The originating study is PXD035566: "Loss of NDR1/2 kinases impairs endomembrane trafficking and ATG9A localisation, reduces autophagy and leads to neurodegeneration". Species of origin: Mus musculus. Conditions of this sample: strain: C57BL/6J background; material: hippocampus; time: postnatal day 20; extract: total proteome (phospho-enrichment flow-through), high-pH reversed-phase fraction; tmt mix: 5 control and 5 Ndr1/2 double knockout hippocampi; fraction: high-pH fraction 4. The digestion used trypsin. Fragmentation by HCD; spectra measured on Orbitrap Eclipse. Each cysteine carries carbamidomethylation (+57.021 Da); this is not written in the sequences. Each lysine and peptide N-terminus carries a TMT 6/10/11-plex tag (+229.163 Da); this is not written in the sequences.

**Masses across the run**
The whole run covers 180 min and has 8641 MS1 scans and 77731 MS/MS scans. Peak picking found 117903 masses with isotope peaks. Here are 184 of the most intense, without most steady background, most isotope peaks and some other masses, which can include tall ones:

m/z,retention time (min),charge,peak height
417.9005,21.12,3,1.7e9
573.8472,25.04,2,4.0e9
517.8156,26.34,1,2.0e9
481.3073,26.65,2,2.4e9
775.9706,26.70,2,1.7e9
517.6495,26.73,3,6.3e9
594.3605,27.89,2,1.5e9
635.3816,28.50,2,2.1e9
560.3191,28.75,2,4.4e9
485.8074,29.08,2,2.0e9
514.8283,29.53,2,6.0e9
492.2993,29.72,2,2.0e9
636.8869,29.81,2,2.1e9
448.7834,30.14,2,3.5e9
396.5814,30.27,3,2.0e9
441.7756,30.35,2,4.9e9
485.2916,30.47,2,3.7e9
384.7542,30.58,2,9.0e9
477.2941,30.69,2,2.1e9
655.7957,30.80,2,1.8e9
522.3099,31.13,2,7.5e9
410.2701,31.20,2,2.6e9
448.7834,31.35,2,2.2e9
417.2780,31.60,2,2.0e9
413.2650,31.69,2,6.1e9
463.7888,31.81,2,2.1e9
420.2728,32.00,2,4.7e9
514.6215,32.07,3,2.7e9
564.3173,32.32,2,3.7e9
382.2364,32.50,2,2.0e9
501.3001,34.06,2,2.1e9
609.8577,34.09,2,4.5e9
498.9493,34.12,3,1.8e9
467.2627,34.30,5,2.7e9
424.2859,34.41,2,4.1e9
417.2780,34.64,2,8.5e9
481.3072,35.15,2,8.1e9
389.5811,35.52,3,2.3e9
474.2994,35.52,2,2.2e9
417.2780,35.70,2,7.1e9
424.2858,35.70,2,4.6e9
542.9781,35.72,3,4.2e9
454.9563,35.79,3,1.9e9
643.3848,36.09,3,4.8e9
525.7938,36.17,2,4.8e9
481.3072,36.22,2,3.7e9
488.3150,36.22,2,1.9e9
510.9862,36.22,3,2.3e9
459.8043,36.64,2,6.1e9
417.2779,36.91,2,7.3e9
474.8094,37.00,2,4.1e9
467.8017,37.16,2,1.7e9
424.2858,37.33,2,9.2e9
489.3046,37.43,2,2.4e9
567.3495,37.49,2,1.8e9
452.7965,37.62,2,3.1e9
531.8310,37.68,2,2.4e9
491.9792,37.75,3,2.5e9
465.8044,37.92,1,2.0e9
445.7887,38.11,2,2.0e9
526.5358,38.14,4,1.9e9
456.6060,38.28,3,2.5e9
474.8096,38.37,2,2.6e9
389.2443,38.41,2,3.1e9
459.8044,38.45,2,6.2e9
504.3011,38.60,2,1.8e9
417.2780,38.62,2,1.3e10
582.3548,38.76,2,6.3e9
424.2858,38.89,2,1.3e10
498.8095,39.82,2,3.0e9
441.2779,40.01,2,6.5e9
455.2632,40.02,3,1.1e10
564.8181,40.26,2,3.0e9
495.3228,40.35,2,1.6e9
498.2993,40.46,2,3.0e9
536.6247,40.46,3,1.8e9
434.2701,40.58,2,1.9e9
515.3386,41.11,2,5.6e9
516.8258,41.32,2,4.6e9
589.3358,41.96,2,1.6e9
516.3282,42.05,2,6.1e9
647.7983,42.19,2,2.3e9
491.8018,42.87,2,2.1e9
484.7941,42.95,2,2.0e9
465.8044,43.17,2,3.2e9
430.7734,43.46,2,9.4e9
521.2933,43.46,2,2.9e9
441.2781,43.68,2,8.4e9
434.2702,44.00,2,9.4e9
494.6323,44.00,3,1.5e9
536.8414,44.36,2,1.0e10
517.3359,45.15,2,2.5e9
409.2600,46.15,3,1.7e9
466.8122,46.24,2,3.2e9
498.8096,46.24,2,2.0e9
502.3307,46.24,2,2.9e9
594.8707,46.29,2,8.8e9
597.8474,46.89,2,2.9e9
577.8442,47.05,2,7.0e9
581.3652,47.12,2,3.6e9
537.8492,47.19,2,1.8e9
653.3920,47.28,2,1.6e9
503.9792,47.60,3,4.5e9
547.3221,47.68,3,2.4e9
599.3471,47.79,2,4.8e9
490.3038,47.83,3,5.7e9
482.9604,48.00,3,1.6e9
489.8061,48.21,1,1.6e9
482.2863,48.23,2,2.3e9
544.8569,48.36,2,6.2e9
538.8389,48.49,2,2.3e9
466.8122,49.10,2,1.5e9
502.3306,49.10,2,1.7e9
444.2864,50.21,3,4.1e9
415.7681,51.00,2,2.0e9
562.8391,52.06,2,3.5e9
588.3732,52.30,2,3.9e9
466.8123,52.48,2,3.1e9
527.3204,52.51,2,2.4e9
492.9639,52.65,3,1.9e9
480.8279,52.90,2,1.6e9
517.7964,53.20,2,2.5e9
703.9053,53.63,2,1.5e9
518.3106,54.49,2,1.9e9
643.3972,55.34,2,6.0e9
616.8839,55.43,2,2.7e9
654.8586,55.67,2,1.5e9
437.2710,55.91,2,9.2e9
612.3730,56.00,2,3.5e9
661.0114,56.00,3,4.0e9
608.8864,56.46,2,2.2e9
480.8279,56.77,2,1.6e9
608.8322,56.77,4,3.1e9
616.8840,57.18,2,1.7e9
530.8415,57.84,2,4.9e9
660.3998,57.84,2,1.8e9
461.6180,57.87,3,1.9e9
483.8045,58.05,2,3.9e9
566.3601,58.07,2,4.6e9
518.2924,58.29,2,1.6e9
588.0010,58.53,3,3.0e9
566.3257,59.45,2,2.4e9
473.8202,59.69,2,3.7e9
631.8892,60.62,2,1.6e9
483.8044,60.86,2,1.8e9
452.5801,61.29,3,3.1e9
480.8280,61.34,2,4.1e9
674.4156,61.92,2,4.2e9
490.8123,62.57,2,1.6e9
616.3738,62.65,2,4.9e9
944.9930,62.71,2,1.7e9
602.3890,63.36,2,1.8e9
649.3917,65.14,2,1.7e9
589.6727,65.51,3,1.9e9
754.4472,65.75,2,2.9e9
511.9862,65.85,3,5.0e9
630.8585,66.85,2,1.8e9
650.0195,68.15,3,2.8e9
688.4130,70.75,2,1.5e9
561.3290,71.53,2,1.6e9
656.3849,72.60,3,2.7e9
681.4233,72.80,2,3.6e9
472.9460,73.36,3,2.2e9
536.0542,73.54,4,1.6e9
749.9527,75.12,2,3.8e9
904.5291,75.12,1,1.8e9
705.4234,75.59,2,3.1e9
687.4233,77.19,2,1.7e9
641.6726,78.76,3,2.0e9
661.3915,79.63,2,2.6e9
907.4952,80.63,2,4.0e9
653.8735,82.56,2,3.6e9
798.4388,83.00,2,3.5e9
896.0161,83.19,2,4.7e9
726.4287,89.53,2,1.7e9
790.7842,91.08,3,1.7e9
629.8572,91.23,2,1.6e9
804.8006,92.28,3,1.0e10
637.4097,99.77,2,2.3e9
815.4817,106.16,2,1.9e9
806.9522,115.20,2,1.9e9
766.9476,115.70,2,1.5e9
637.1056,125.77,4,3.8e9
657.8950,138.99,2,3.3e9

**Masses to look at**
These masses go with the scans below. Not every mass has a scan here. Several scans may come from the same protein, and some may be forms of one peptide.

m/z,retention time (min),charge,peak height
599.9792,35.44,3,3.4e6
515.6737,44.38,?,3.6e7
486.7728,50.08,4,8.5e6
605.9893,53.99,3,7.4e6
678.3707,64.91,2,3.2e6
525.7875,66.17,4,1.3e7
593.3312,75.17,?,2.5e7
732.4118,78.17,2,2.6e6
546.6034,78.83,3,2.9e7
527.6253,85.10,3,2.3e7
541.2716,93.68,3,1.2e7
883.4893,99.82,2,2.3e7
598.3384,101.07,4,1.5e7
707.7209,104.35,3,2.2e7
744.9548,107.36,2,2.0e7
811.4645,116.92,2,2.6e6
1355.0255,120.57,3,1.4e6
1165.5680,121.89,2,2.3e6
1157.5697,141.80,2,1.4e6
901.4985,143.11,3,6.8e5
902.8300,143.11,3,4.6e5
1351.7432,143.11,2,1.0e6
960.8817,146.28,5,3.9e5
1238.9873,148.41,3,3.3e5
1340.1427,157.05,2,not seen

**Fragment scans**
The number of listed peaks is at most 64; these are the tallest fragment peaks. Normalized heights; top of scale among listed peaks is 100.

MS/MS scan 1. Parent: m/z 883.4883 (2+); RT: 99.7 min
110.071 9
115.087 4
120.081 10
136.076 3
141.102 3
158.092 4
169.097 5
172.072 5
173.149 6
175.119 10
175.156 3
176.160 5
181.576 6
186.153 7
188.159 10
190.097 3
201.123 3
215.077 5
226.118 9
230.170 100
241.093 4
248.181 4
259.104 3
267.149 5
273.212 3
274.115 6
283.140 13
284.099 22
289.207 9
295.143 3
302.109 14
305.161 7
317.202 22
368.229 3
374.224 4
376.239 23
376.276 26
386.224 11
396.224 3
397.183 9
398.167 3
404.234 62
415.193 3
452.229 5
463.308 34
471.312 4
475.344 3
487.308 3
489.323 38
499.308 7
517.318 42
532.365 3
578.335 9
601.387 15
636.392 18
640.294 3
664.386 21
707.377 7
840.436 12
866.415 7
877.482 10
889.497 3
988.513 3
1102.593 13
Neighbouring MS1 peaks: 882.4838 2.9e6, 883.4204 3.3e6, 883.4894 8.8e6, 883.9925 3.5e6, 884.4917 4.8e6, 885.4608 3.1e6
Annotated peaks:
376.276,y1 +K
463.308,y2 +S
578.335,y3 +D
707.377,y4 +E
877.482,y6 +GL
1102.593,y8 +PQ
317.202,b1 +S
404.234,b2 +S
517.318,b3 +L
664.386,b4 +F
889.497,b6 +PQ
988.513,y7-NH3
386.224,b2-H2O
499.308,b3-H2O
289.207,a1
376.239,a2
489.323,a3
636.392,a4
201.123,int. SL
226.118,int. PQ
283.140,int. PQG
396.224,int. PQGL
640.294,int. PQGLED
120.081,F immonium
230.170,intact tag
Rank 1: SSLFPQGLEDSK
ID confidence: secure, 99%
Alternative assignments: none in contention

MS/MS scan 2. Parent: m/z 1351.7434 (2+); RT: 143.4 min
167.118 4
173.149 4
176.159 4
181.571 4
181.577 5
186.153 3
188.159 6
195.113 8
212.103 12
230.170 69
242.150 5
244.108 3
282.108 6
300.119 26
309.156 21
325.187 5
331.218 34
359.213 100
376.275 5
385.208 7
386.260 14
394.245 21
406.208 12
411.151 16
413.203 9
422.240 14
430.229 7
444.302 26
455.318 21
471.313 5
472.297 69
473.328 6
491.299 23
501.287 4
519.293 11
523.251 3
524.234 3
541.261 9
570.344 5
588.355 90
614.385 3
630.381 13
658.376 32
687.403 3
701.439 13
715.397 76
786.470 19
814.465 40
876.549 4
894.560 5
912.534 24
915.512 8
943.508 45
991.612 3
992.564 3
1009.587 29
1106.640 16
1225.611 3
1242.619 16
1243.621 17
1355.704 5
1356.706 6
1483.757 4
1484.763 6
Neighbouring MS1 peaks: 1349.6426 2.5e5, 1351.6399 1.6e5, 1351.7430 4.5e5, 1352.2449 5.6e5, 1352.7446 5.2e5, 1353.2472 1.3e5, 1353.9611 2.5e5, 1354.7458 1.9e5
Annotated peaks:
491.299,y2 +KD
588.355,y3 +P
701.439,y4 +L
912.534,y6 +PN
1009.587,y7 +P
1106.640,y8 +P
359.213,b1 +E
472.297,b2 +I
658.376,b3 +W
715.397,b4 +G
814.465,b5 +V
943.508,b6 +E
1242.619,b9 +PSD
1355.704,b10 +L
1483.757,b11 +Q
570.344,y3-H2O
992.564,y7-NH3
331.218,a1
444.302,a2
630.381,a3
687.403,a4
786.470,a5
915.512,a6
167.118,int. PP-CO
195.113,int. PP
212.103,int. PN
242.150,int. LQ
244.108,int. WG
282.108,int. PSD-H2O
300.119,int. PSD
309.156,int. PPN
325.187,int. PNL
406.208,int. PPPN
413.203,int. VEPS
422.240,int. PPNL
455.318,int. PK
519.293,int. PPPNL
541.261,int. PSDLQ
876.549,int. PPNLPK
230.170,intact tag
1243.621,b9 isotope
1356.706,b10 isotope
1484.763,b11 isotope
Rank 1: EIWGVEPSDLQIPPPNLPKD
ID confidence: secure, 99%
Alternative assignments: none in contention

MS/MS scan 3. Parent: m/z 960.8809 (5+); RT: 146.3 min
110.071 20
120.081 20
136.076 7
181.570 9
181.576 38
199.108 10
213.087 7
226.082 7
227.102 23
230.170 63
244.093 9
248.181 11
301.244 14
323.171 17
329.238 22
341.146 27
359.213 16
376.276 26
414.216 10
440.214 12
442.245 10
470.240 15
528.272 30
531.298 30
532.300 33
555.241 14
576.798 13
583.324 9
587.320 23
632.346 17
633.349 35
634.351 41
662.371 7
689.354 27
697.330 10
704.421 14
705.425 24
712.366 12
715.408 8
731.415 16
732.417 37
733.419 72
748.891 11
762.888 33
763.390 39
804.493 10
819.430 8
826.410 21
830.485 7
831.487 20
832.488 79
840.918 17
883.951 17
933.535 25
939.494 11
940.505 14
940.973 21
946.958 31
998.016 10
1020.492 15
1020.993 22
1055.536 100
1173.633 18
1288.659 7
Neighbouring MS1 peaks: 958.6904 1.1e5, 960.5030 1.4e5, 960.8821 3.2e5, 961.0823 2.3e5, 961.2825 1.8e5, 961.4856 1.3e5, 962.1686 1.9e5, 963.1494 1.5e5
Annotated peaks:
376.276,y1 +K
1173.633,y7
587.320,y7 2+
1288.659,y8 +D
840.918,y11 2+ +TYQ
946.958,y13 2+ +PD
1020.492,y14 2+ +F
359.213,b1 +E
414.216,b5 2+
940.505,b6 +L
1055.536,b7 +D
528.272,b7 2+
576.798,b8 2+ +P
689.354,b10 2+ +PQ
762.888,b11 2+ +F
819.430,b12 2+ +I
883.951,b13 2+ +E
940.973,b14 2+ +N
323.171,int. PPQ
341.146,int. PEN
440.214,int. PENV
470.240,int. PPQF
555.241,int. PENVD
583.324,int. PPQFI
697.330,int. PSFHLD
712.366,int. PPQFIE
110.071,H immonium
120.081,F immonium
136.076,Y immonium
230.170,intact tag
763.390,b11 2+ isotope
1020.993,y14 2+ isotope
Rank 1: EPSFHLDPPQFIENIVLPENVDFPDTYQDHNENFRK at M+1
ID confidence: probable, 90%
Alternative assignments: none in contention

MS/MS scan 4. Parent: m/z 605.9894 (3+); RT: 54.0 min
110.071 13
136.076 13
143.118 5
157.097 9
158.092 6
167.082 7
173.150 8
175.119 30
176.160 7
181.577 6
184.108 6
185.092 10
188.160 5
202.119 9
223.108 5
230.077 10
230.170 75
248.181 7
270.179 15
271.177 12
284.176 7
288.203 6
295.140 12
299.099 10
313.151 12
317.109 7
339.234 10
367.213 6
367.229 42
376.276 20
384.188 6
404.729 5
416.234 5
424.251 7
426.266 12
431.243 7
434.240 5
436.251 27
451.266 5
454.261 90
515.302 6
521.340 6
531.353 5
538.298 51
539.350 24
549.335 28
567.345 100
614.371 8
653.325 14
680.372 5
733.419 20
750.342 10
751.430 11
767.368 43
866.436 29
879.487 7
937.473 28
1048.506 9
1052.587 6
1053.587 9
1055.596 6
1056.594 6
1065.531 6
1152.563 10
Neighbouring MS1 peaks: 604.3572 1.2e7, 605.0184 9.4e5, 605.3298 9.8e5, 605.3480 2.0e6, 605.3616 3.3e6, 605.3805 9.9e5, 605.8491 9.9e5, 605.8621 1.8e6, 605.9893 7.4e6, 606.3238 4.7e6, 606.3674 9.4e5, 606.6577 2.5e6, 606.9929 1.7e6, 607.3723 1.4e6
Annotated peaks:
175.119,y1 +R
288.203,y2 +L
451.266,y3 +Y
538.298,y4 +S
653.325,y5 +D
767.368,y6 +N
384.188,y6 2+
866.436,y7 +V
937.473,y8 +A
1065.531,y9 +Q
1152.563,y10 +S
367.229,b1 +H
454.261,b2 +S
567.345,b3 +L
284.176,b3 2+
751.430,b5 +PS
879.487,b6 +Q
158.092,y1-NH3
271.177,y2-NH3
434.240,y3-NH3
750.342,y6-NH3
1048.506,y9-NH3
436.251,b2-H2O
549.335,b3-H2O
733.419,b5-H2O
367.213,b5-H2O 2+
431.243,b6-H2O 2+
339.234,a1
426.266,a2
539.350,a3
157.097,int. PS-CO
167.082,int. PS-H2O
185.092,int. PS
230.077,int. ND
295.140,int. PSQ-H2O
299.099,int. NDS-H2O
313.151,int. PSQ
317.109,int. NDS
110.071,H immonium
136.076,Y immonium
230.170,intact tag
Rank 1: HSLPSQAVNDSYLR
ID confidence: secure, 99%
Alternative assignments: none in contention

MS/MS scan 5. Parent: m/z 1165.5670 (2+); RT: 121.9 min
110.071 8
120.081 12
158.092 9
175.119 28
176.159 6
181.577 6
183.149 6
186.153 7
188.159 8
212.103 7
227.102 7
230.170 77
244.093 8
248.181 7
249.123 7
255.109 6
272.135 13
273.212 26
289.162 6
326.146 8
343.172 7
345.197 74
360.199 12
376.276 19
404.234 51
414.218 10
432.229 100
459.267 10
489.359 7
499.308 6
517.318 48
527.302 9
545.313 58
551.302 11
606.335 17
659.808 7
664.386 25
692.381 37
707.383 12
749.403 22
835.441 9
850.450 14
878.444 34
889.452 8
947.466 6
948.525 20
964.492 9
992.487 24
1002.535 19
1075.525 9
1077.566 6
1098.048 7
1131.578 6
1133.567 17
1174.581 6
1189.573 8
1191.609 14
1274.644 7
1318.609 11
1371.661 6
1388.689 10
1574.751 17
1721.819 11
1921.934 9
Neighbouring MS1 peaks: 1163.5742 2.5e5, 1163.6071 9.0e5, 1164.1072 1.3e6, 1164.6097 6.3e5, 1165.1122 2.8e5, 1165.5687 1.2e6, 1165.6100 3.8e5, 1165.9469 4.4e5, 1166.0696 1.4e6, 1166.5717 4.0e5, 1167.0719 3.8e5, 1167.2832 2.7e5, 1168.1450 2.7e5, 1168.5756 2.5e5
Annotated peaks:
175.119,y1 +R
289.162,y2 +N
360.199,y3 +A
459.267,y4 +V
606.335,y5 +F
707.383,y6 +T
835.441,y7 +Q
948.525,y8 +L
1077.566,y9 +E
1191.609,y10 +N
345.197,b1 +D
432.229,b2 +S
545.313,b3 +I
692.381,b4 +F
749.403,b5 +G
878.444,b6 +E
992.487,b7 +N
158.092,y1-NH3
272.135,y2-NH3
343.172,y3-NH3
1174.581,y10-NH3
1274.644,y11-CH4SO
1388.689,y12-CH4SO
1574.751,y14-CH4SO
1721.819,y15-CH4SO
1921.934,y17-CH4SO
414.218,b2-H2O
527.302,b3-H2O
1075.525,b8-CH4SO
1189.573,b9-CH4SO
1318.609,b10-CH4SO
404.234,a2
517.318,a3
664.386,a4
850.450,a6
964.492,a7
1133.567,precursor-CH4SO 2+
244.093,int. EN
249.123,int. TF
120.081,F immonium
230.170,intact tag
Rank 1: DSIFGENM(ox)NELQTFVANR
ID confidence: secure, 99%
Alternative assignments: none in contention

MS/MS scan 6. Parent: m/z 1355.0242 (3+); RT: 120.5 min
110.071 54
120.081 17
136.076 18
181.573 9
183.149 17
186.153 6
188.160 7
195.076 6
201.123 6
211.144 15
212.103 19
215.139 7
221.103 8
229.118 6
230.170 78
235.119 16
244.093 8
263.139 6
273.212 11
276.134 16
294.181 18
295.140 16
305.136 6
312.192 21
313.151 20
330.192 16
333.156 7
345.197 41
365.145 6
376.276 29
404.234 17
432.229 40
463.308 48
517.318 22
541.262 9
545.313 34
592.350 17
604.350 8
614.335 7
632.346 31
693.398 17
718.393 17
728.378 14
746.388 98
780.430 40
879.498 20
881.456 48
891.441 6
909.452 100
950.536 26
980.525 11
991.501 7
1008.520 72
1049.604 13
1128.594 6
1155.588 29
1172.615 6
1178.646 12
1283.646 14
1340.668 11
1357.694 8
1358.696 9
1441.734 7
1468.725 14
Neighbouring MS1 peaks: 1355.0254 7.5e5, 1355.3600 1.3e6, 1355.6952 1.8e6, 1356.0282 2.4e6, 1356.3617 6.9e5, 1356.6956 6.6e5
Annotated peaks:
376.276,y1 +K
463.308,y2 +S
592.350,y3 +E
693.398,y4 +T
780.430,y5 +S
879.498,y6 +V
950.536,y7 +A
1049.604,y8 +V
1178.646,y9 +E
345.197,b1 +D
432.229,b2 +S
545.313,b3 +L
632.346,b4 +S
746.388,b5 +N
909.452,b6 +Y
1008.520,b7 +V
1155.588,b8 +F
1283.646,b9 +Q
1340.668,b10 +G
1468.725,b11 +Q
1172.615,y20-NH3 2+
614.335,b4-H2O
728.378,b5-H2O
891.441,b6-H2O
991.501,b7-NH3
404.234,a2
517.318,a3
604.350,a4
718.393,a5
881.456,a6
980.525,a7
183.149,int. PL-CO
201.123,int. SL
211.144,int. PL
212.103,int. NP
215.139,int. LT
229.118,int. VE
235.119,int. HP
244.093,int. NE
263.139,int. YV
276.134,int. FQ
294.181,int. PLT-H2O
295.140,int. PNT-H2O
312.192,int. PLT
313.151,int. PNT
333.156,int. FQG
365.145,int. SNY
541.262,int. PNTVE
110.071,H immonium
120.081,F immonium
136.076,Y immonium
230.170,intact tag
Rank 1: DSLSNYVFQGQHPLTLNESNPNTVEVAVSTESK
ID confidence: secure, 99%
Alternative assignments: none in contention

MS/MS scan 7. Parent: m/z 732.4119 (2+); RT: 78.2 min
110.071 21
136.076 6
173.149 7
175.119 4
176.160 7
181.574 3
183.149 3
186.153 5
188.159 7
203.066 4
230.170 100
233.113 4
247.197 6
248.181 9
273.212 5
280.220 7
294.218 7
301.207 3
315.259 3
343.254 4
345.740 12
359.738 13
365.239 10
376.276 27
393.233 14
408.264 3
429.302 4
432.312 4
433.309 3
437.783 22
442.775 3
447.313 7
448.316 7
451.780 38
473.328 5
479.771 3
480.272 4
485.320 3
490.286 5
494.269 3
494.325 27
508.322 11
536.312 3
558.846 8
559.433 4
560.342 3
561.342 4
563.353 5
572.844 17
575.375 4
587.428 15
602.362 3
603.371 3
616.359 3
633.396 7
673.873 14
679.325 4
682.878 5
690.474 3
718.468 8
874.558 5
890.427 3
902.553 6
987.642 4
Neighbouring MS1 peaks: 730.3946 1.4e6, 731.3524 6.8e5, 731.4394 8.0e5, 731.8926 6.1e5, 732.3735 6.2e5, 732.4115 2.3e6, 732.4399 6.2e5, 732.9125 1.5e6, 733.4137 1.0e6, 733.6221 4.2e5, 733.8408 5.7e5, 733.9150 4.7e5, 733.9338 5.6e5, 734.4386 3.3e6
Annotated peaks:
233.113,y2 +DV
587.428,b1 +K
718.468,b2 +M
902.553,b4 +PS
451.780,b4 2+
508.322,b5 2+ +I
572.844,b6 2+ +E
616.359,b7 2+ +S
673.873,b8 2+ +D
442.775,b4-H2O 2+
559.433,a1
690.474,a2
874.558,a4
230.170,intact tag
Rank 1: KMPSIESDV
ID confidence: secure, 99%
Alternative assignments: none in contention

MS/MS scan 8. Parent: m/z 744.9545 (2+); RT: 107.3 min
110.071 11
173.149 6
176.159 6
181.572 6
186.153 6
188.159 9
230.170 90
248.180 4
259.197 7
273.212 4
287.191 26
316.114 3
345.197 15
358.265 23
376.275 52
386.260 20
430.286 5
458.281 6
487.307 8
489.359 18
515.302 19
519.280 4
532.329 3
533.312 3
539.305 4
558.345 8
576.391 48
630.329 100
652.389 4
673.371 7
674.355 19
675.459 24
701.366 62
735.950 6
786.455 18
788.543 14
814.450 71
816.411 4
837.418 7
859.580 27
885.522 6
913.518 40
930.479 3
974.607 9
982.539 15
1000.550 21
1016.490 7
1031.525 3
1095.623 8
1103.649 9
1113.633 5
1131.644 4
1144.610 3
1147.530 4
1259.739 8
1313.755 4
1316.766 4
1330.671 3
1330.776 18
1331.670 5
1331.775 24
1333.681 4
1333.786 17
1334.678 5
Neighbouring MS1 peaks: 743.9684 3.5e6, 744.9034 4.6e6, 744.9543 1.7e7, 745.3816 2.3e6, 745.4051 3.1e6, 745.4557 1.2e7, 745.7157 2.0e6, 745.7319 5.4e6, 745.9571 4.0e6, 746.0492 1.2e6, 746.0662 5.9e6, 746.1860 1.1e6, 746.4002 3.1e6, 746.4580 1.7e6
Annotated peaks:
376.275,y1 +K
489.359,y2 +L
576.391,y3 +S
675.459,y4 +V
788.543,y5 +L
859.580,y6 +A
974.607,y7 +D
1103.649,y8 +E
287.191,b1 +G
386.260,b2 +V
515.302,b3 +E
630.329,b4 +D
701.366,b5 +A
814.450,b6 +L
913.518,b7 +V
1000.550,b8 +S
1113.633,b9 +L
982.539,b8-H2O
1095.623,b9-H2O
259.197,a1
358.265,a2
487.307,a3
673.371,a5
786.455,a6
885.522,a7
735.950,precursor-H2O 2+
316.114,int. EDA
230.170,intact tag
Rank 1: GVEDALVSLK
ID confidence: secure, 99%
Alternative assignments: none in contention
Looks chimeric with: GMTPAEAEMHFLENAK, charge 3, m/z 745.38; its peaks: b3 519.280, b6 816.411, b8 1016.490, b9 1147.530

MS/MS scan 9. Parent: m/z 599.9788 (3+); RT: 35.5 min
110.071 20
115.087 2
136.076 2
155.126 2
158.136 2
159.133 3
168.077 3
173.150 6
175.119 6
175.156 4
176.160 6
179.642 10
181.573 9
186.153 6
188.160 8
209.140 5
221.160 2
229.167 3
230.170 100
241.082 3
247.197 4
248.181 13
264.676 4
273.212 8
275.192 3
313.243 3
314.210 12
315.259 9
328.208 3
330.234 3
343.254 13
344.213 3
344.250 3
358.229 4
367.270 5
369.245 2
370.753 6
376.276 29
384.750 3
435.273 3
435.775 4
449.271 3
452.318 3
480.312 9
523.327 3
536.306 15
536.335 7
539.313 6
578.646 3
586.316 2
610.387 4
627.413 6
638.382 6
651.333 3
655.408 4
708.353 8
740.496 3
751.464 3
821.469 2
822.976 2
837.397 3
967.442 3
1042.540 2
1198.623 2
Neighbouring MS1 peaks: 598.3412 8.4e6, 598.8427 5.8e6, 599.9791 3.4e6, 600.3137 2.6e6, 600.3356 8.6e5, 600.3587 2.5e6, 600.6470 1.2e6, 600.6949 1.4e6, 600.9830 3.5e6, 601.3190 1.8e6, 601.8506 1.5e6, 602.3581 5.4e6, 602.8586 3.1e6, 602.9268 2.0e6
Annotated peaks:
376.276,y1 +K
536.306,y2 +C
651.333,y3 +D
708.353,y4 +G
837.397,y5 +E
655.408,b4-CH4SO
1198.623,b9-CH4SO
578.646,precursor-CH4SO 3+
230.170,intact tag
Rank 1: RM(ox)SVIEEGDCK
ID confidence: probable, 90%
Alternative assignments: none in contention

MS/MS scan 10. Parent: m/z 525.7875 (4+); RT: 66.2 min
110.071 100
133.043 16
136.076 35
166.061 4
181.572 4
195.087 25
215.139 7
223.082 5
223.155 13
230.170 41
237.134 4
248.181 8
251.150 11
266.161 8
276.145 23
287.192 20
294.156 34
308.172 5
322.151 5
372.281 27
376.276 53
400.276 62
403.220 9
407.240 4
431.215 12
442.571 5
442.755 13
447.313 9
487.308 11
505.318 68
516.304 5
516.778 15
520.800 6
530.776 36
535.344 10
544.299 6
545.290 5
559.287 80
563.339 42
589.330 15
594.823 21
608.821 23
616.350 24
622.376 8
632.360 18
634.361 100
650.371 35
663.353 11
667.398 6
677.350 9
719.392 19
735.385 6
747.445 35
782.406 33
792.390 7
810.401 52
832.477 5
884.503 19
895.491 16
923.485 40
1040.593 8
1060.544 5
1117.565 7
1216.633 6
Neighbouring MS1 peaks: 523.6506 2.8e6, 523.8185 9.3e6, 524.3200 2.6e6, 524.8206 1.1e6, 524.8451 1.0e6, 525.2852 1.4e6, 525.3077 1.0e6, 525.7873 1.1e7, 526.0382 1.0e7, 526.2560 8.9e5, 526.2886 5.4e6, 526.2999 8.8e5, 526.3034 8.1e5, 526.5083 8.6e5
Annotated peaks:
376.276,y1 +K
505.318,y2 +E
634.361,y3 +E
747.445,y4 +I
884.503,y5 +H
442.755,y5 2+
1040.593,y7 +GV
520.800,y7 2+
589.330,y8 2+ +H
287.192,b1 +G
400.276,b2 +I
563.339,b3 +Y
650.371,b4 +S
810.401,b5 +C
923.485,b6 +I
1060.544,b7 +H
530.776,b7 2+
1117.565,b8 +G
559.287,b8 2+
1216.633,b9 +V
608.821,b9 2+
677.350,b10 2+ +H
487.308,y2-H2O
616.350,y3-H2O
632.360,b4-H2O
792.390,b5-H2O
372.281,a2
535.344,a3
622.376,a4
782.406,a5
895.491,a6
195.087,int. HG
223.155,int. IH-CO
237.134,int. VH
251.150,int. IH
294.156,int. HGV
308.172,int. IHG
407.240,int. IHGV
431.215,int. HGVH
110.071,H immonium
133.043,C(cam) immonium
136.076,Y immonium
230.170,intact tag
Rank 1: GIYSCIHGVHIEEK
ID confidence: secure, 99%
Alternative assignments: none in contention

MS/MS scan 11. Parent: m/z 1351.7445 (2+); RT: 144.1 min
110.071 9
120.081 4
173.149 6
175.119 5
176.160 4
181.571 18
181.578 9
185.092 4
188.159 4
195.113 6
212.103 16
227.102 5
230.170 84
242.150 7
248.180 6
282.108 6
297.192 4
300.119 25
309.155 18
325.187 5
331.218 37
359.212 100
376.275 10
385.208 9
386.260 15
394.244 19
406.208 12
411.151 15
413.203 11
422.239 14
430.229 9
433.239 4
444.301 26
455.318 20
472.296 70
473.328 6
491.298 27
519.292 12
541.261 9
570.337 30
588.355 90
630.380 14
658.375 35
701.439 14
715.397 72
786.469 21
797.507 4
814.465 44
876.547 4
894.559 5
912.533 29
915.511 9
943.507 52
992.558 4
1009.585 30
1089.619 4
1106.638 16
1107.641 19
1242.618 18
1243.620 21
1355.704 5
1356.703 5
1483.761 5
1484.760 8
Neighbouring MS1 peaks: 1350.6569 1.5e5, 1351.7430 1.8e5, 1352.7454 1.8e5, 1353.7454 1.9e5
The same precursor as scan 2. The peaks in common include scan 2's b10, b11, y2, y3, y4, y6, y7 and y8.
Annotated peaks:
491.298,y2 +KD
588.355,y3 +P
701.439,y4 +L
912.533,y6 +PN
1009.585,y7 +P
1106.638,y8 +P
359.212,b1 +E
472.296,b2 +I
658.375,b3 +W
715.397,b4 +G
814.465,b5 +V
943.507,b6 +E
1242.618,b9 +PSD
1355.704,b10 +L
1483.761,b11 +Q
992.558,y7-NH3
1089.619,y8-NH3
331.218,a1
444.301,a2
630.380,a3
786.469,a5
915.511,a6
185.092,int. PS
195.113,int. PP
212.103,int. PN
227.102,int. EP
242.150,int. LQ
282.108,int. PSD-H2O
300.119,int. PSD
309.155,int. PPN
325.187,int. PNL
406.208,int. PPPN
413.203,int. VEPS
422.239,int. PPNL
455.318,int. PK
519.292,int. PPPNL
541.261,int. PSDLQ
876.547,int. PPNLPK
230.170,intact tag
1107.641,y8 isotope
1243.620,b9 isotope
1356.703,b10 isotope
1484.760,b11 isotope
Rank 1: EIWGVEPSDLQIPPPNLPKD
ID confidence: secure, 99%
Alternative assignments: none in contention

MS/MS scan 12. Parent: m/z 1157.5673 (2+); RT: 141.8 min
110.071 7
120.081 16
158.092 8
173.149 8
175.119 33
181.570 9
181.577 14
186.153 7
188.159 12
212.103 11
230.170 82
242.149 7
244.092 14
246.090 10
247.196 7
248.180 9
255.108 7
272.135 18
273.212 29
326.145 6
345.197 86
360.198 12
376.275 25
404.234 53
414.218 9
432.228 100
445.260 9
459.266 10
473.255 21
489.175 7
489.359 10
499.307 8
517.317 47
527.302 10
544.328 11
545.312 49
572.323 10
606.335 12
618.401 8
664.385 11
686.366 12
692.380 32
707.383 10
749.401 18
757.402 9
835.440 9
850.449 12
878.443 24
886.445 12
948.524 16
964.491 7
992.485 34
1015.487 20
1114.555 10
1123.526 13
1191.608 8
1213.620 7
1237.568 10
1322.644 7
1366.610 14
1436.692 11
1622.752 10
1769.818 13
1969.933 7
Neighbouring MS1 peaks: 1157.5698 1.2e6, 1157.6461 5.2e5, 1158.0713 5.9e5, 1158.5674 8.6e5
Against scan 5, this peptide measures about 16.00 Da lighter. Recurring here: scan 5's y1, y3, y4, y5, y6, y7, y8 and y10.
Annotated peaks:
175.119,y1 +R
360.198,y3 +AN
459.266,y4 +V
606.335,y5 +F
707.383,y6 +T
835.440,y7 +Q
948.524,y8 +L
1191.608,y10 +NE
1322.644,y11 +M
1436.692,y12 +N
1622.752,y14 +GE
1769.818,y15 +F
1969.933,y17 +SI
345.197,b1 +D
432.228,b2 +S
545.312,b3 +I
692.380,b4 +F
749.401,b5 +G
878.443,b6 +E
992.485,b7 +N
1123.526,b8 +M
1237.568,b9 +N
1366.610,b10 +E
158.092,y1-NH3
272.135,y2-NH3
414.218,b2-H2O
527.302,b3-H2O
404.234,a2
517.317,a3
664.385,a4
850.449,a6
964.491,a7
242.149,int. LQ
244.092,int. EN
246.090,int. NM
489.175,int. ENMN
120.081,F immonium
230.170,intact tag
Rank 1: DSIFGENMNELQTFVANR
ID confidence: secure, 99%
Alternative assignments: none in contention

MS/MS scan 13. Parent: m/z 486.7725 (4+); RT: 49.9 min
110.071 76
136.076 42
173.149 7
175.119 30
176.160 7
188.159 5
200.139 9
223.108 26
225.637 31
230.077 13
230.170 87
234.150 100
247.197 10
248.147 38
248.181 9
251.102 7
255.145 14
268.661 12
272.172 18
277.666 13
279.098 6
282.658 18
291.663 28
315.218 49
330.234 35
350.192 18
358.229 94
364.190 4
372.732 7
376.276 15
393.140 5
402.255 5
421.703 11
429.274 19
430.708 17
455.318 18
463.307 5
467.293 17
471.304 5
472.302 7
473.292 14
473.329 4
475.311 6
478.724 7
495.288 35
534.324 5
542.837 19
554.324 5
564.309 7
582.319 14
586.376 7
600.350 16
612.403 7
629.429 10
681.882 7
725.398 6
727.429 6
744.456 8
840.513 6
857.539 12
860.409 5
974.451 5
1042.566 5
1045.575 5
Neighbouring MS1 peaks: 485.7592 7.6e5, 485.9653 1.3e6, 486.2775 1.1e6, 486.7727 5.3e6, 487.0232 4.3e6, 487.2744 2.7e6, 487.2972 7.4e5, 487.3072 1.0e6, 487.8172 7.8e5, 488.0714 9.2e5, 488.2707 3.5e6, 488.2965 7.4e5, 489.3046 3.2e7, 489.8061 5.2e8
Annotated peaks:
175.119,y1 +R
272.172,y2 +P
629.429,y3 +K
315.218,y3 2+
744.456,y4 +D
372.732,y4 2+
857.539,y5 +L
429.274,y5 2+
542.837,y7 2+ +NI
600.350,y8 2+ +D
681.882,y9 2+ +Y
725.398,y10 2+ +S
358.229,b1 +Q
495.288,b2 +H
248.147,b2 2+
582.319,b3 +S
291.663,b3 2+
860.409,b5 +YD
430.708,b5 2+
974.451,b6 +N
255.145,y2-NH3
612.403,y3-NH3
727.429,y4-NH3
840.513,y5-NH3
534.324,y7-NH3 2+
564.309,b3-H2O
282.658,b3-H2O 2+
364.190,b4-H2O 2+
421.703,b5-H2O 2+
478.724,b6-H2O 2+
330.234,a1
467.293,a2
554.324,a3
223.108,int. SY-CO
230.077,int. DN
251.102,int. SY
279.098,int. YD
393.140,int. YDN
455.318,int. KP
473.292,int. DK
586.376,int. LDK
110.071,H immonium
136.076,Y immonium
230.170,intact tag
Rank 1: QHSYDNILDKPR
ID confidence: secure, 99%
Alternative assignments: none in contention

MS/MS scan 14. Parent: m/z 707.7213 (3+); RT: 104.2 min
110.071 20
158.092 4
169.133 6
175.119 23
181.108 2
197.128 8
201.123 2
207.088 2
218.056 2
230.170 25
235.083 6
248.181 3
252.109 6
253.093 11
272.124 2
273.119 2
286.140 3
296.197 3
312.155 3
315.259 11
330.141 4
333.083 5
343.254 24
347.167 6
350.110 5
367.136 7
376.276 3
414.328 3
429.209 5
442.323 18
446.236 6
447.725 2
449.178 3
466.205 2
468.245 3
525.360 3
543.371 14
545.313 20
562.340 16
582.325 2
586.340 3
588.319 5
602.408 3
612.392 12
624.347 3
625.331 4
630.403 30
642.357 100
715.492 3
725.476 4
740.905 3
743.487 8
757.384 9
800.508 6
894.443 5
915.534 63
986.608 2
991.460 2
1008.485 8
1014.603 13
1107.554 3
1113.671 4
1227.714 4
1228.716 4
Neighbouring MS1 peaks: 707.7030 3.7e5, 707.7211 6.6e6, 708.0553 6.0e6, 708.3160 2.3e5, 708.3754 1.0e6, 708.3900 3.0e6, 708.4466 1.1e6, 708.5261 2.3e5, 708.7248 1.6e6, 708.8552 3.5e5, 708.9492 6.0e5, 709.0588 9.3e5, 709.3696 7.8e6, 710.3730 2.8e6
Annotated peaks:
175.119,y1 +R
347.167,y3 +GD
446.236,y4 +V
642.357,y6 +PV
757.384,y7 +D
894.443,y8 +H
447.725,y8 2+
1008.485,y9 +N
1107.554,y10 +V
343.254,b1 +L
442.323,b2 +V
543.371,b3 +T
630.403,b4 +S
743.487,b5 +I
800.508,b6 +G
915.534,b7 +D
1014.603,b8 +V
1113.671,b9 +V
1227.714,b10 +N
158.092,y1-NH3
273.119,y2-NH3
330.141,y3-NH3
429.209,y4-NH3
624.347,y6-H2O
625.331,y6-NH3
991.460,y9-NH3
525.360,b3-H2O
612.392,b4-H2O
725.476,b5-H2O
315.259,a1
414.328,a2
602.408,a4
715.492,a5
986.608,a8
169.133,int. PV-CO
197.128,int. PV
201.123,int. VT
252.109,int. NH
253.093,int. HD
272.124,int. GDV
286.140,int. IGD
296.197,int. PVV
312.155,int. DPV
367.136,int. NHD
466.205,int. VNHD
468.245,int. PVVGD
110.071,H immonium
230.170,intact tag
1228.716,b10 isotope
Rank 1: LVTSIGDVVNHDPVVGDR
ID confidence: secure, 99%
Alternative assignments: none in contention

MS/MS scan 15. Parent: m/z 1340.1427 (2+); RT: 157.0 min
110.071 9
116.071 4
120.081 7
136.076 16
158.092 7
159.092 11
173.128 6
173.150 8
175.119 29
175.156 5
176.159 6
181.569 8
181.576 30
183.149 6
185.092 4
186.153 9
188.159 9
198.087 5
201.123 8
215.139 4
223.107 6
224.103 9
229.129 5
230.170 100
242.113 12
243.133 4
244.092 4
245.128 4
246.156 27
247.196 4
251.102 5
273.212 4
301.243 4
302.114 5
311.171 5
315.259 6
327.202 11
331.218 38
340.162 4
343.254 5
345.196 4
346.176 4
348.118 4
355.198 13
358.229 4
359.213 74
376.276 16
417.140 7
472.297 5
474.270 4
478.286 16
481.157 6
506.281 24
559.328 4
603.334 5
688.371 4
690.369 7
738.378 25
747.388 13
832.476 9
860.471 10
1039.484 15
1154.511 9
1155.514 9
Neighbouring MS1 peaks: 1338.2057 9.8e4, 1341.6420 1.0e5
Annotated peaks:
175.119,y1 +R
246.156,y2 +A
738.378,y6
1039.484,y8 +WD
1154.511,y9 +D
359.213,b1 +E
506.281,b2 +F
603.334,b3 +P
690.369,b4 +S
747.388,b5 +G
860.471,b6 +L
158.092,y1-NH3
229.129,y2-NH3
331.218,a1
478.286,a2
832.476,a6
173.128,int. IS-CO
185.092,int. PS
201.123,int. IS
215.139,int. LE-CO
223.107,int. SY-CO
224.103,int. PSG-H2O
242.113,int. PSG
243.133,int. LE
245.128,int. FP
251.102,int. SY
302.114,int. DW
355.198,int. PSGL
417.140,int. DDW
481.157,int. SYDD
120.081,F immonium
136.076,Y immonium
159.092,W immonium
230.170,intact tag
1155.514,y9 isotope
Rank 1: EFPSGLISVSYDDWDYSLEAR at M+1
ID confidence: secure, 99%
Alternative assignments: none in contention

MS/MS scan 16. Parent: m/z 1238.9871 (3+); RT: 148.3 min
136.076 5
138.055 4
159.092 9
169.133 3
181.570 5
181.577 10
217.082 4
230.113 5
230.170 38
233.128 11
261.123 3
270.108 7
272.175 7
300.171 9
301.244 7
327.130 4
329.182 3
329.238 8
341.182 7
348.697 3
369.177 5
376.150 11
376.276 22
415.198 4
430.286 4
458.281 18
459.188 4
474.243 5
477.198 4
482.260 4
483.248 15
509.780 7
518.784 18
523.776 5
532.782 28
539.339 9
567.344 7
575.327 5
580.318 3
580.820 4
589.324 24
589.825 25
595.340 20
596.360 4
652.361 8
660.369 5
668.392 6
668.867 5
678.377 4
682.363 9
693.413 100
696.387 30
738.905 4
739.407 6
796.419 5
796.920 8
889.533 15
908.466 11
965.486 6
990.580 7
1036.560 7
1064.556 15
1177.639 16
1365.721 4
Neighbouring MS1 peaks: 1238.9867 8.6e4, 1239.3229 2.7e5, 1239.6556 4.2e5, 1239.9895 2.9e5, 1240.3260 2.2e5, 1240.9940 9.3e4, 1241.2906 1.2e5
Annotated peaks:
376.276,y1 +K
539.339,y2 +Y
596.360,y3 +G
693.413,y4 +P
889.533,y6 +PV
990.580,y7 +T
1365.721,y10 +PYD
329.238,b1 +V
458.281,b2 +E
595.340,b3 +H
696.387,b4 +T
348.697,b4 2+
908.466,b6 +PD
965.486,b7 +G
483.248,b7 2+
1064.556,b8 +V
532.782,b8 2+
1177.639,b9 +L
589.324,b9 2+
682.363,b10 2+ +W
738.905,b11 2+ +L
796.419,b12 2+ +D
678.377,b4-H2O
474.243,b7-H2O 2+
523.776,b8-H2O 2+
580.318,b9-H2O 2+
301.244,a1
430.286,a2
567.344,a3
668.392,a4
1036.560,a8
217.082,int. DT
230.113,int. TQ
233.128,int. PY-CO
261.123,int. PY
270.108,int. PDG
272.175,int. LW-CO
300.171,int. LW
329.182,int. TQV
369.177,int. PDGV
376.150,int. PYD
415.198,int. WLD
477.198,int. PYDT
482.260,int. PDGVL
136.076,Y immonium
159.092,W immonium
230.170,intact tag
580.820,b9-H2O 2+ isotope
589.825,b9 2+ isotope
739.407,b11 2+ isotope
796.920,b12 2+ isotope
Rank 1: VEHTPDGVLWLDTQVVLAM(ox)PYDTPVPGYK
ID confidence: secure, 99%
Alternative assignments: none in contention

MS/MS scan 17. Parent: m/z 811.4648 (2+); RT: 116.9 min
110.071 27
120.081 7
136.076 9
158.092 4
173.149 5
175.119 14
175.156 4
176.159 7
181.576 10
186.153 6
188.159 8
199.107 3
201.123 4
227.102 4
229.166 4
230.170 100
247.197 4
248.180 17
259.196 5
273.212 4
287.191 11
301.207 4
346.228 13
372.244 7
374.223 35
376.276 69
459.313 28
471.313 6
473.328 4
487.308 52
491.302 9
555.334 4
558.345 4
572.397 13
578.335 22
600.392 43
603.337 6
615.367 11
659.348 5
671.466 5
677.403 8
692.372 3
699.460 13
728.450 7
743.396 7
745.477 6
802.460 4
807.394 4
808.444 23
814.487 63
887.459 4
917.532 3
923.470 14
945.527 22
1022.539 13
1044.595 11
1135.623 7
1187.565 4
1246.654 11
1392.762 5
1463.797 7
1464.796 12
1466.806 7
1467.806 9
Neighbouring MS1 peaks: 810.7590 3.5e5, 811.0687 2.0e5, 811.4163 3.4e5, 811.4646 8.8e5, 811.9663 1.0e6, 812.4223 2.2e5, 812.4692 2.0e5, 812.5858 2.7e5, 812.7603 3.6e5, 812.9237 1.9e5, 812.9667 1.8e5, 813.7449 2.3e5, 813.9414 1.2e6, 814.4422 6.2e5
Annotated peaks:
376.276,y1 +K
491.302,y2 +D
578.335,y3 +S
677.403,y4 +V
808.444,y5 +M
923.470,y6 +D
1022.539,y7 +V
1135.623,y8 +I
287.191,b1 +G
374.223,b2 +S
487.308,b3 +L
600.392,b4 +I
699.460,b5 +V
814.487,b6 +D
945.527,b7 +M
1044.595,b8 +V
1246.654,b10 +SD
259.196,a1
346.228,a2
459.313,a3
572.397,a4
671.466,a5
917.532,a7
802.460,precursor-H2O 2+
201.123,int. SL
230.170,intact tag
Rank 1: GSLIVDMVSDK
ID confidence: secure, 99%
Alternative assignments: none in contention

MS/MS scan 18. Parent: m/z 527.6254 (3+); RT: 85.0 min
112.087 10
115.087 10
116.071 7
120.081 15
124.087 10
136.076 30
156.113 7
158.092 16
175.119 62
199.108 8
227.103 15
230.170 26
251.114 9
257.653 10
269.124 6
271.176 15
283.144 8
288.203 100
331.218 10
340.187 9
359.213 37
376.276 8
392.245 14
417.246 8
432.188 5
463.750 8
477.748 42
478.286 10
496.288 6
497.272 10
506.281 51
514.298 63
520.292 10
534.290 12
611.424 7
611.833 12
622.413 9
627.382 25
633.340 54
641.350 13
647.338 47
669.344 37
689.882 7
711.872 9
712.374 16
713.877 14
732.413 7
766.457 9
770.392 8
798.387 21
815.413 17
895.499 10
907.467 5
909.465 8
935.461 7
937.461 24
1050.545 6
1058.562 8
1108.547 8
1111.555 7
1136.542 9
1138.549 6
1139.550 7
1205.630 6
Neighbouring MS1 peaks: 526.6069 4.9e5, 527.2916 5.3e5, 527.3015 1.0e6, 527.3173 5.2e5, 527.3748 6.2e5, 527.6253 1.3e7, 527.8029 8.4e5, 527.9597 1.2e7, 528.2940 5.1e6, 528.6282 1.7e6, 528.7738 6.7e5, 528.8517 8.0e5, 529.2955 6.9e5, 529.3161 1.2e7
Annotated peaks:
175.119,y1 +R
288.203,y2 +L
417.246,y3 +E
514.298,y4 +P
257.653,y4 2+
627.382,y5 +L
392.245,y6 2+ +R
611.833,y9 2+ +FYE
359.213,b1 +E
506.281,b2 +F
669.344,b3 +Y
798.387,b4 +E
477.748,b5 2+ +R
534.290,b6 2+ +L
647.338,b8 2+ +PE
158.092,y1-NH3
271.176,y2-NH3
496.288,y4-H2O
497.272,y4-NH3
766.457,y6-NH3
895.499,y7-NH3
1058.562,y8-NH3
1205.630,y9-NH3
937.461,b5-NH3
1050.545,b6-NH3
331.218,a1
478.286,a2
641.350,a3
770.392,a4
199.108,int. PE-CO
227.103,int. PE
340.187,int. LPE
112.087,R-NH3 immonium
120.081,F immonium
136.076,Y immonium
230.170,intact tag
Rank 1: EFYERLPELR
ID confidence: secure, 99%
Alternative assignments: none in contention

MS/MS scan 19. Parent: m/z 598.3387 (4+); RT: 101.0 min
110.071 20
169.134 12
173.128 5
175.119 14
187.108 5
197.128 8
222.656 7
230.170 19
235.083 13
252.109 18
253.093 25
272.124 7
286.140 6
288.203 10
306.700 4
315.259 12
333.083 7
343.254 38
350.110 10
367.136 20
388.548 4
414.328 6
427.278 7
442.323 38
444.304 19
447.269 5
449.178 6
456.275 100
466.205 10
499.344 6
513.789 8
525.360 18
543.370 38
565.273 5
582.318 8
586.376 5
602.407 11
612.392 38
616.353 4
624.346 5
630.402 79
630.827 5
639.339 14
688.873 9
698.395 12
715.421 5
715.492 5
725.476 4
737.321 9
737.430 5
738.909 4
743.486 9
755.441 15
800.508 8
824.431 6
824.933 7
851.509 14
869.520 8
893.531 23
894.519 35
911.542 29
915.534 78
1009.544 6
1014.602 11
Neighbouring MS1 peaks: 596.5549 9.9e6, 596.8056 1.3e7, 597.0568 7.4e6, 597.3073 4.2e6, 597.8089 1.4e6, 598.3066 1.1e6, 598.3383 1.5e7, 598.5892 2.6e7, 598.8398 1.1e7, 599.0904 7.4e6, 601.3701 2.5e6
Compared with scan 14, this peptide measures about 269.18 Da heavier. The peaks in common include scan 14's b2, b3, b4, b5, b6, b7, b8 and y1. Moved by the same mass, divided by the ion's charge: that scan's y3 to 616.353 (y5 here), y4 to 715.421 (y6 here), y6 to 911.542 (y8 here), y8 2+ to 582.318 (y10 2+ here).
Annotated peaks:
175.119,y1 +R
288.203,y2 +L
444.304,y3 +R
222.656,y3 2+
616.353,y5 +GD
715.421,y6 +V
911.542,y8 +PV
456.275,y8 2+
513.789,y9 2+ +D
582.318,y10 2+ +H
388.548,y10 3+
639.339,y11 2+ +N
688.873,y12 2+ +V
824.431,y15 2+ +GDV
343.254,b1 +L
442.323,b2 +V
543.370,b3 +T
630.402,b4 +S
743.486,b5 +I
800.508,b6 +G
915.534,b7 +D
1014.602,b8 +V
427.278,y3-NH3
698.395,y6-NH3
893.531,y8-H2O
894.519,y8-NH3
447.269,y8-H2O 2+
1009.544,y9-NH3
630.827,y11-NH3 2+
525.360,b3-H2O
612.392,b4-H2O
725.476,b5-H2O
315.259,a1
414.328,a2
602.407,a4
715.492,a5
169.134,int. PV-CO
197.128,int. PV
252.109,int. NH
253.093,int. HD
272.124,int. GDV
286.140,int. IGD
367.136,int. NHD
466.205,int. VNHD
624.346,int. PVVGDR
110.071,H immonium
230.170,intact tag
824.933,y15 2+ isotope
Rank 1: LVTSIGDVVNHDPVVGDRLR
ID confidence: secure, 99%
Alternative assignments: none in contention

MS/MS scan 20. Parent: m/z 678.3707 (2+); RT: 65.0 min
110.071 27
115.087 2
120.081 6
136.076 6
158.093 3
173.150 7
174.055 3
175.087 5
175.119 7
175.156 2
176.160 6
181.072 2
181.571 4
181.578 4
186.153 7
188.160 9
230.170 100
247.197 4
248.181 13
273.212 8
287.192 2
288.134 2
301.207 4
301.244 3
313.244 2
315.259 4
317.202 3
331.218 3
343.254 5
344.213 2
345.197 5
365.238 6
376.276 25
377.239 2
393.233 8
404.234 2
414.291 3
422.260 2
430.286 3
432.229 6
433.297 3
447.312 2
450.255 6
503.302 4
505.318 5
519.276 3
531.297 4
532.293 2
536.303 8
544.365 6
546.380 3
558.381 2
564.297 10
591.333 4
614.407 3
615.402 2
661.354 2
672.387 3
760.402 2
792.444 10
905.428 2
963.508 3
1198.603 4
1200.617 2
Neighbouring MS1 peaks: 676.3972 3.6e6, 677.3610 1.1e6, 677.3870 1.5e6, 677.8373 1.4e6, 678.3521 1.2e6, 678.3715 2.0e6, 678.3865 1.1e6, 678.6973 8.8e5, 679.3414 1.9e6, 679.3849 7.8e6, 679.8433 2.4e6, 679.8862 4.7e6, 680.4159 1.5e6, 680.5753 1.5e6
Annotated peaks:
376.276,y1 +K
505.318,y2 +E
792.444,y4 +PW(kyn)
963.508,y6 +GN
393.233,b1 +Y
450.255,b2 +G
564.297,b3 +N
661.354,b4 +P
365.238,a1
422.260,a2
536.303,a3
136.076,Y immonium
230.170,intact tag
Rank 1: YGNPW(kyn)EK
ID confidence: probable, 90%
Alternative assignments: none in contention

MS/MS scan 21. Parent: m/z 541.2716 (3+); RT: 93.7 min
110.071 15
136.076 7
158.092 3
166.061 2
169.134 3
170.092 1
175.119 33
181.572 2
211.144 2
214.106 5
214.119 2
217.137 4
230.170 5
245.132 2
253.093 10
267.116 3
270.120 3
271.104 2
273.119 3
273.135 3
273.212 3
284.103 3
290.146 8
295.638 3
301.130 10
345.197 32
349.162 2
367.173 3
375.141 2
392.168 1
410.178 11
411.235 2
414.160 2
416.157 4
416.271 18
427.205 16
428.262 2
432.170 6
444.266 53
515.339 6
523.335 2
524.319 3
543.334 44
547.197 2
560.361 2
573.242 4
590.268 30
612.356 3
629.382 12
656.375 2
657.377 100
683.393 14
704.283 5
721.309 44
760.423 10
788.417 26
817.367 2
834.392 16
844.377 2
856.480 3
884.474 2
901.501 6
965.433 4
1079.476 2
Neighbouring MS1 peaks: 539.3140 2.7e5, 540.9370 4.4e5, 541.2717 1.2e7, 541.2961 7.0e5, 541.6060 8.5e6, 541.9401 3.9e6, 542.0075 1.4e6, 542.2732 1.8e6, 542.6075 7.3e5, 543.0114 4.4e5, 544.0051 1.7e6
Annotated peaks:
175.119,y1 +R
290.146,y2 +D
427.205,y3 +H
214.106,y3 2+
590.268,y4 +Y
295.638,y4 2+
721.309,y5 +M
834.392,y6 +L
965.433,y7 +M
1079.476,y8 +N
345.197,b1 +D
444.266,b2 +V
543.334,b3 +V
657.377,b4 +N
788.417,b5 +M
901.501,b6 +L
158.092,y1-NH3
273.119,y2-NH3
410.178,y3-NH3
573.242,y4-NH3
704.283,y5-NH3
817.367,y6-NH3
884.474,b6-NH3
416.271,a2
515.339,a3
629.382,a4
760.423,a5
214.119,int. VN
217.137,int. ML-CO
245.132,int. ML
253.093,int. HD
273.135,int. YH-CO
301.130,int. YH
416.157,int. YHD
432.170,int. MYH
547.197,int. MYHD
110.071,H immonium
136.076,Y immonium
230.170,intact tag
Rank 1: DVVNMLMYHDR
ID confidence: secure, 99%
Alternative assignments: none in contention

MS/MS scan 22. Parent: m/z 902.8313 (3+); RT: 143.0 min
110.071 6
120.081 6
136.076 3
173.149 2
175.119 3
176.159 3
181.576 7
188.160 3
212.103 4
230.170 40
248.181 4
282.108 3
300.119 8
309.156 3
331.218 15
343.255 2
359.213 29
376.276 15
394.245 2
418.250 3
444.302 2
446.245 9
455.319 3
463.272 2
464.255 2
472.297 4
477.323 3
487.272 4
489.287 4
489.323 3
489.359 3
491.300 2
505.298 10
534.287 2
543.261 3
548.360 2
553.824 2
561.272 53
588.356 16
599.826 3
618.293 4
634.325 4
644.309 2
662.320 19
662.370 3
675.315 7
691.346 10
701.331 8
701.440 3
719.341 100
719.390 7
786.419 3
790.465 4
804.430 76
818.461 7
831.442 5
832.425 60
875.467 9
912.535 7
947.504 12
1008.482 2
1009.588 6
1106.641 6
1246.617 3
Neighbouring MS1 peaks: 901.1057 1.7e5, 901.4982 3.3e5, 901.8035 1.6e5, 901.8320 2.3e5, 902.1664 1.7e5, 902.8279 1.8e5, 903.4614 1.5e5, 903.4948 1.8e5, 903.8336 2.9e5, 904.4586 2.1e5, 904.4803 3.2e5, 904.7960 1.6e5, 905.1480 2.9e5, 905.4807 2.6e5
Against scan 11, this peptide measures about 4.00 Da heavier. Shared peaks include scan 11's b1, b2, y2, y3, y4, y6, y7 and y8. Moved by the same mass: that scan's b3 to 662.370, b4 to 719.390, b5 to 818.461, b6 to 947.504, b9 to 1246.617.
Annotated peaks:
491.300,y2 +KD
588.356,y3 +P
701.440,y4 +L
912.535,y6 +PN
1009.588,y7 +P
505.298,y7 2+
1106.641,y8 +P
553.824,y8 2+
359.213,b1 +E
472.297,b2 +I
662.370,b3 +W(kyn)
719.390,b4 +G
818.461,b5 +V
947.504,b6 +E
1246.617,b9 +PSD
331.218,a1
444.302,a2
790.465,a5
282.108,int. PSD-H2O
300.119,int. PSD
309.156,int. PPN
230.170,intact tag
Rank 1: EIW(kyn)GVEPSDLQIPPPNLPKD
ID confidence: probable, 90%
Alternative assignments: none in contention

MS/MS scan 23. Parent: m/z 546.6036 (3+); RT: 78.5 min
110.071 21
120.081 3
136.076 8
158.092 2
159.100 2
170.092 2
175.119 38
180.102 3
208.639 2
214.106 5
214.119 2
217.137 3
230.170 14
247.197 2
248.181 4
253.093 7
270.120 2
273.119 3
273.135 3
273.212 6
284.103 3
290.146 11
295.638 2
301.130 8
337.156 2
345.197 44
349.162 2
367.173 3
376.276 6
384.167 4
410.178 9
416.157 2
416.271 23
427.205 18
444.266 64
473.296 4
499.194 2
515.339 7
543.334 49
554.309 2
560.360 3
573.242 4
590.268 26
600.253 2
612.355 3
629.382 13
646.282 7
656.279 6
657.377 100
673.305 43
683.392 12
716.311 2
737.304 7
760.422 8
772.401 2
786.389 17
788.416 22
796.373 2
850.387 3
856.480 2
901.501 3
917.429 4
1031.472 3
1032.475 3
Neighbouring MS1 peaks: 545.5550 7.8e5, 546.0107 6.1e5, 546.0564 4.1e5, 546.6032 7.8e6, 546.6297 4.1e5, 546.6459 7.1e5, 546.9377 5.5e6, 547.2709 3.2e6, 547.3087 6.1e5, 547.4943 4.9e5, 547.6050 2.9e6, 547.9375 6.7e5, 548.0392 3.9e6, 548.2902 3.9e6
Against scan 21, the neutral mass is about 16.00 Da heavier. Recurring here: that scan's b5, b6, y1, y2, y3, y3 2+, y4 and y4 2+. Moved by the same mass: that scan's y5 to 737.304, y6 to 850.387.
Annotated peaks:
175.119,y1 +R
290.146,y2 +D
427.205,y3 +H
214.106,y3 2+
590.268,y4 +Y
295.638,y4 2+
737.304,y5 +M(ox)
850.387,y6 +L
345.197,b1 +D
444.266,b2 +V
543.334,b3 +V
657.377,b4 +N
788.416,b5 +M
901.501,b6 +L
158.092,y1-NH3
273.119,y2-NH3
410.178,y3-NH3
573.242,y4-NH3
673.305,y5-CH4SO
786.389,y6-CH4SO
917.429,y7-CH4SO
1031.472,y8-CH4SO
416.271,a2
515.339,a3
629.382,a4
760.422,a5
214.119,int. VN
253.093,int. HD
273.135,int. YH-CO
301.130,int. YH
416.157,int. YHD
110.071,H immonium
136.076,Y immonium
230.170,intact tag
1032.475,y8-CH4SO isotope
Rank 1: DVVNMLM(ox)YHDR
ID confidence: secure, 99%
Alternative assignments: none in contention

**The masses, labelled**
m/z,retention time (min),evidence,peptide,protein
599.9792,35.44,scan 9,RM(ox)SVIEEGDCK,Pygb
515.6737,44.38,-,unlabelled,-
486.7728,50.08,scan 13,QHSYDNILDKPR,Grin2a
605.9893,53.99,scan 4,HSLPSQAVNDSYLR,Grin2a
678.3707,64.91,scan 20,YGNPW(kyn)EK,Pygb (or a close relative)
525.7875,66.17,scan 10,GIYSCIHGVHIEEK,Grin2a
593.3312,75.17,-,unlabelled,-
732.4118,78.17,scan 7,KMPSIESDV,Grin2a
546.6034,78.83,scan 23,DVVNMLM(ox)YHDR,Pygb
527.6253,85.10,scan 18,EFYERLPELR,Pygb
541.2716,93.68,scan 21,DVVNMLMYHDR,Pygb
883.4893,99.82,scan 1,SSLFPQGLEDSK,Grin2a
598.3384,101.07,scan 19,LVTSIGDVVNHDPVVGDRLR,Pygb
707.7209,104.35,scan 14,LVTSIGDVVNHDPVVGDR,Pygb
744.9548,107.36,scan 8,GVEDALVSLK,Grin2a
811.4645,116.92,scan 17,GSLIVDMVSDK,Grin2a
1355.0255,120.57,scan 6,DSLSNYVFQGQHPLTLNESNPNTVEVAVSTESK,Grin2a
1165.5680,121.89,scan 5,DSIFGENM(ox)NELQTFVANR,Grin2a
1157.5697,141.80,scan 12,DSIFGENMNELQTFVANR,Grin2a
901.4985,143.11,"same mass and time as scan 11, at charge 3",EIWGVEPSDLQIPPPNLPKD,Pygb
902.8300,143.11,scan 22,EIW(kyn)GVEPSDLQIPPPNLPKD,Pygb
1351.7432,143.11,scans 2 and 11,EIWGVEPSDLQIPPPNLPKD,Pygb
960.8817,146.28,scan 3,EPSFHLDPPQFIENIVLPENVDFPDTYQDHNENFRK at M+1,Grin2a
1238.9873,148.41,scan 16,VEHTPDGVLWLDTQVVLAM(ox)PYDTPVPGYK,Pygb
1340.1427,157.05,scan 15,EFPSGLISVSYDDWDYSLEAR at M+1,Grin2a

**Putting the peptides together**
- Scans 1, 3, 4, 5, 6, 7, 8, 10, 12, 13, 15 and 17: 11 peptides of Glutamate receptor ionotropic, NMDA 2A (Grin2a, P35436). These scans cover residues 271-291, 712-721, 866-879, 928-938, 953-970, 973-1005, 1125-1160, 1289-1300, 1341-1352, 1389-1402 and 1456-1464 of its 1464 residues.
- Scans 2, 9, 11, 14, 16, 18, 19, 20, 21, 22 and 23: 8 peptides of Glycogen phosphorylase, brain form (Pygb, Q8CI94). These scans cover residues 186-192, 207-235, 428-438, 623-642, 731-740, 761-771 and 824-843 of its 843 residues. 1 of the peptides could also come from a close relative.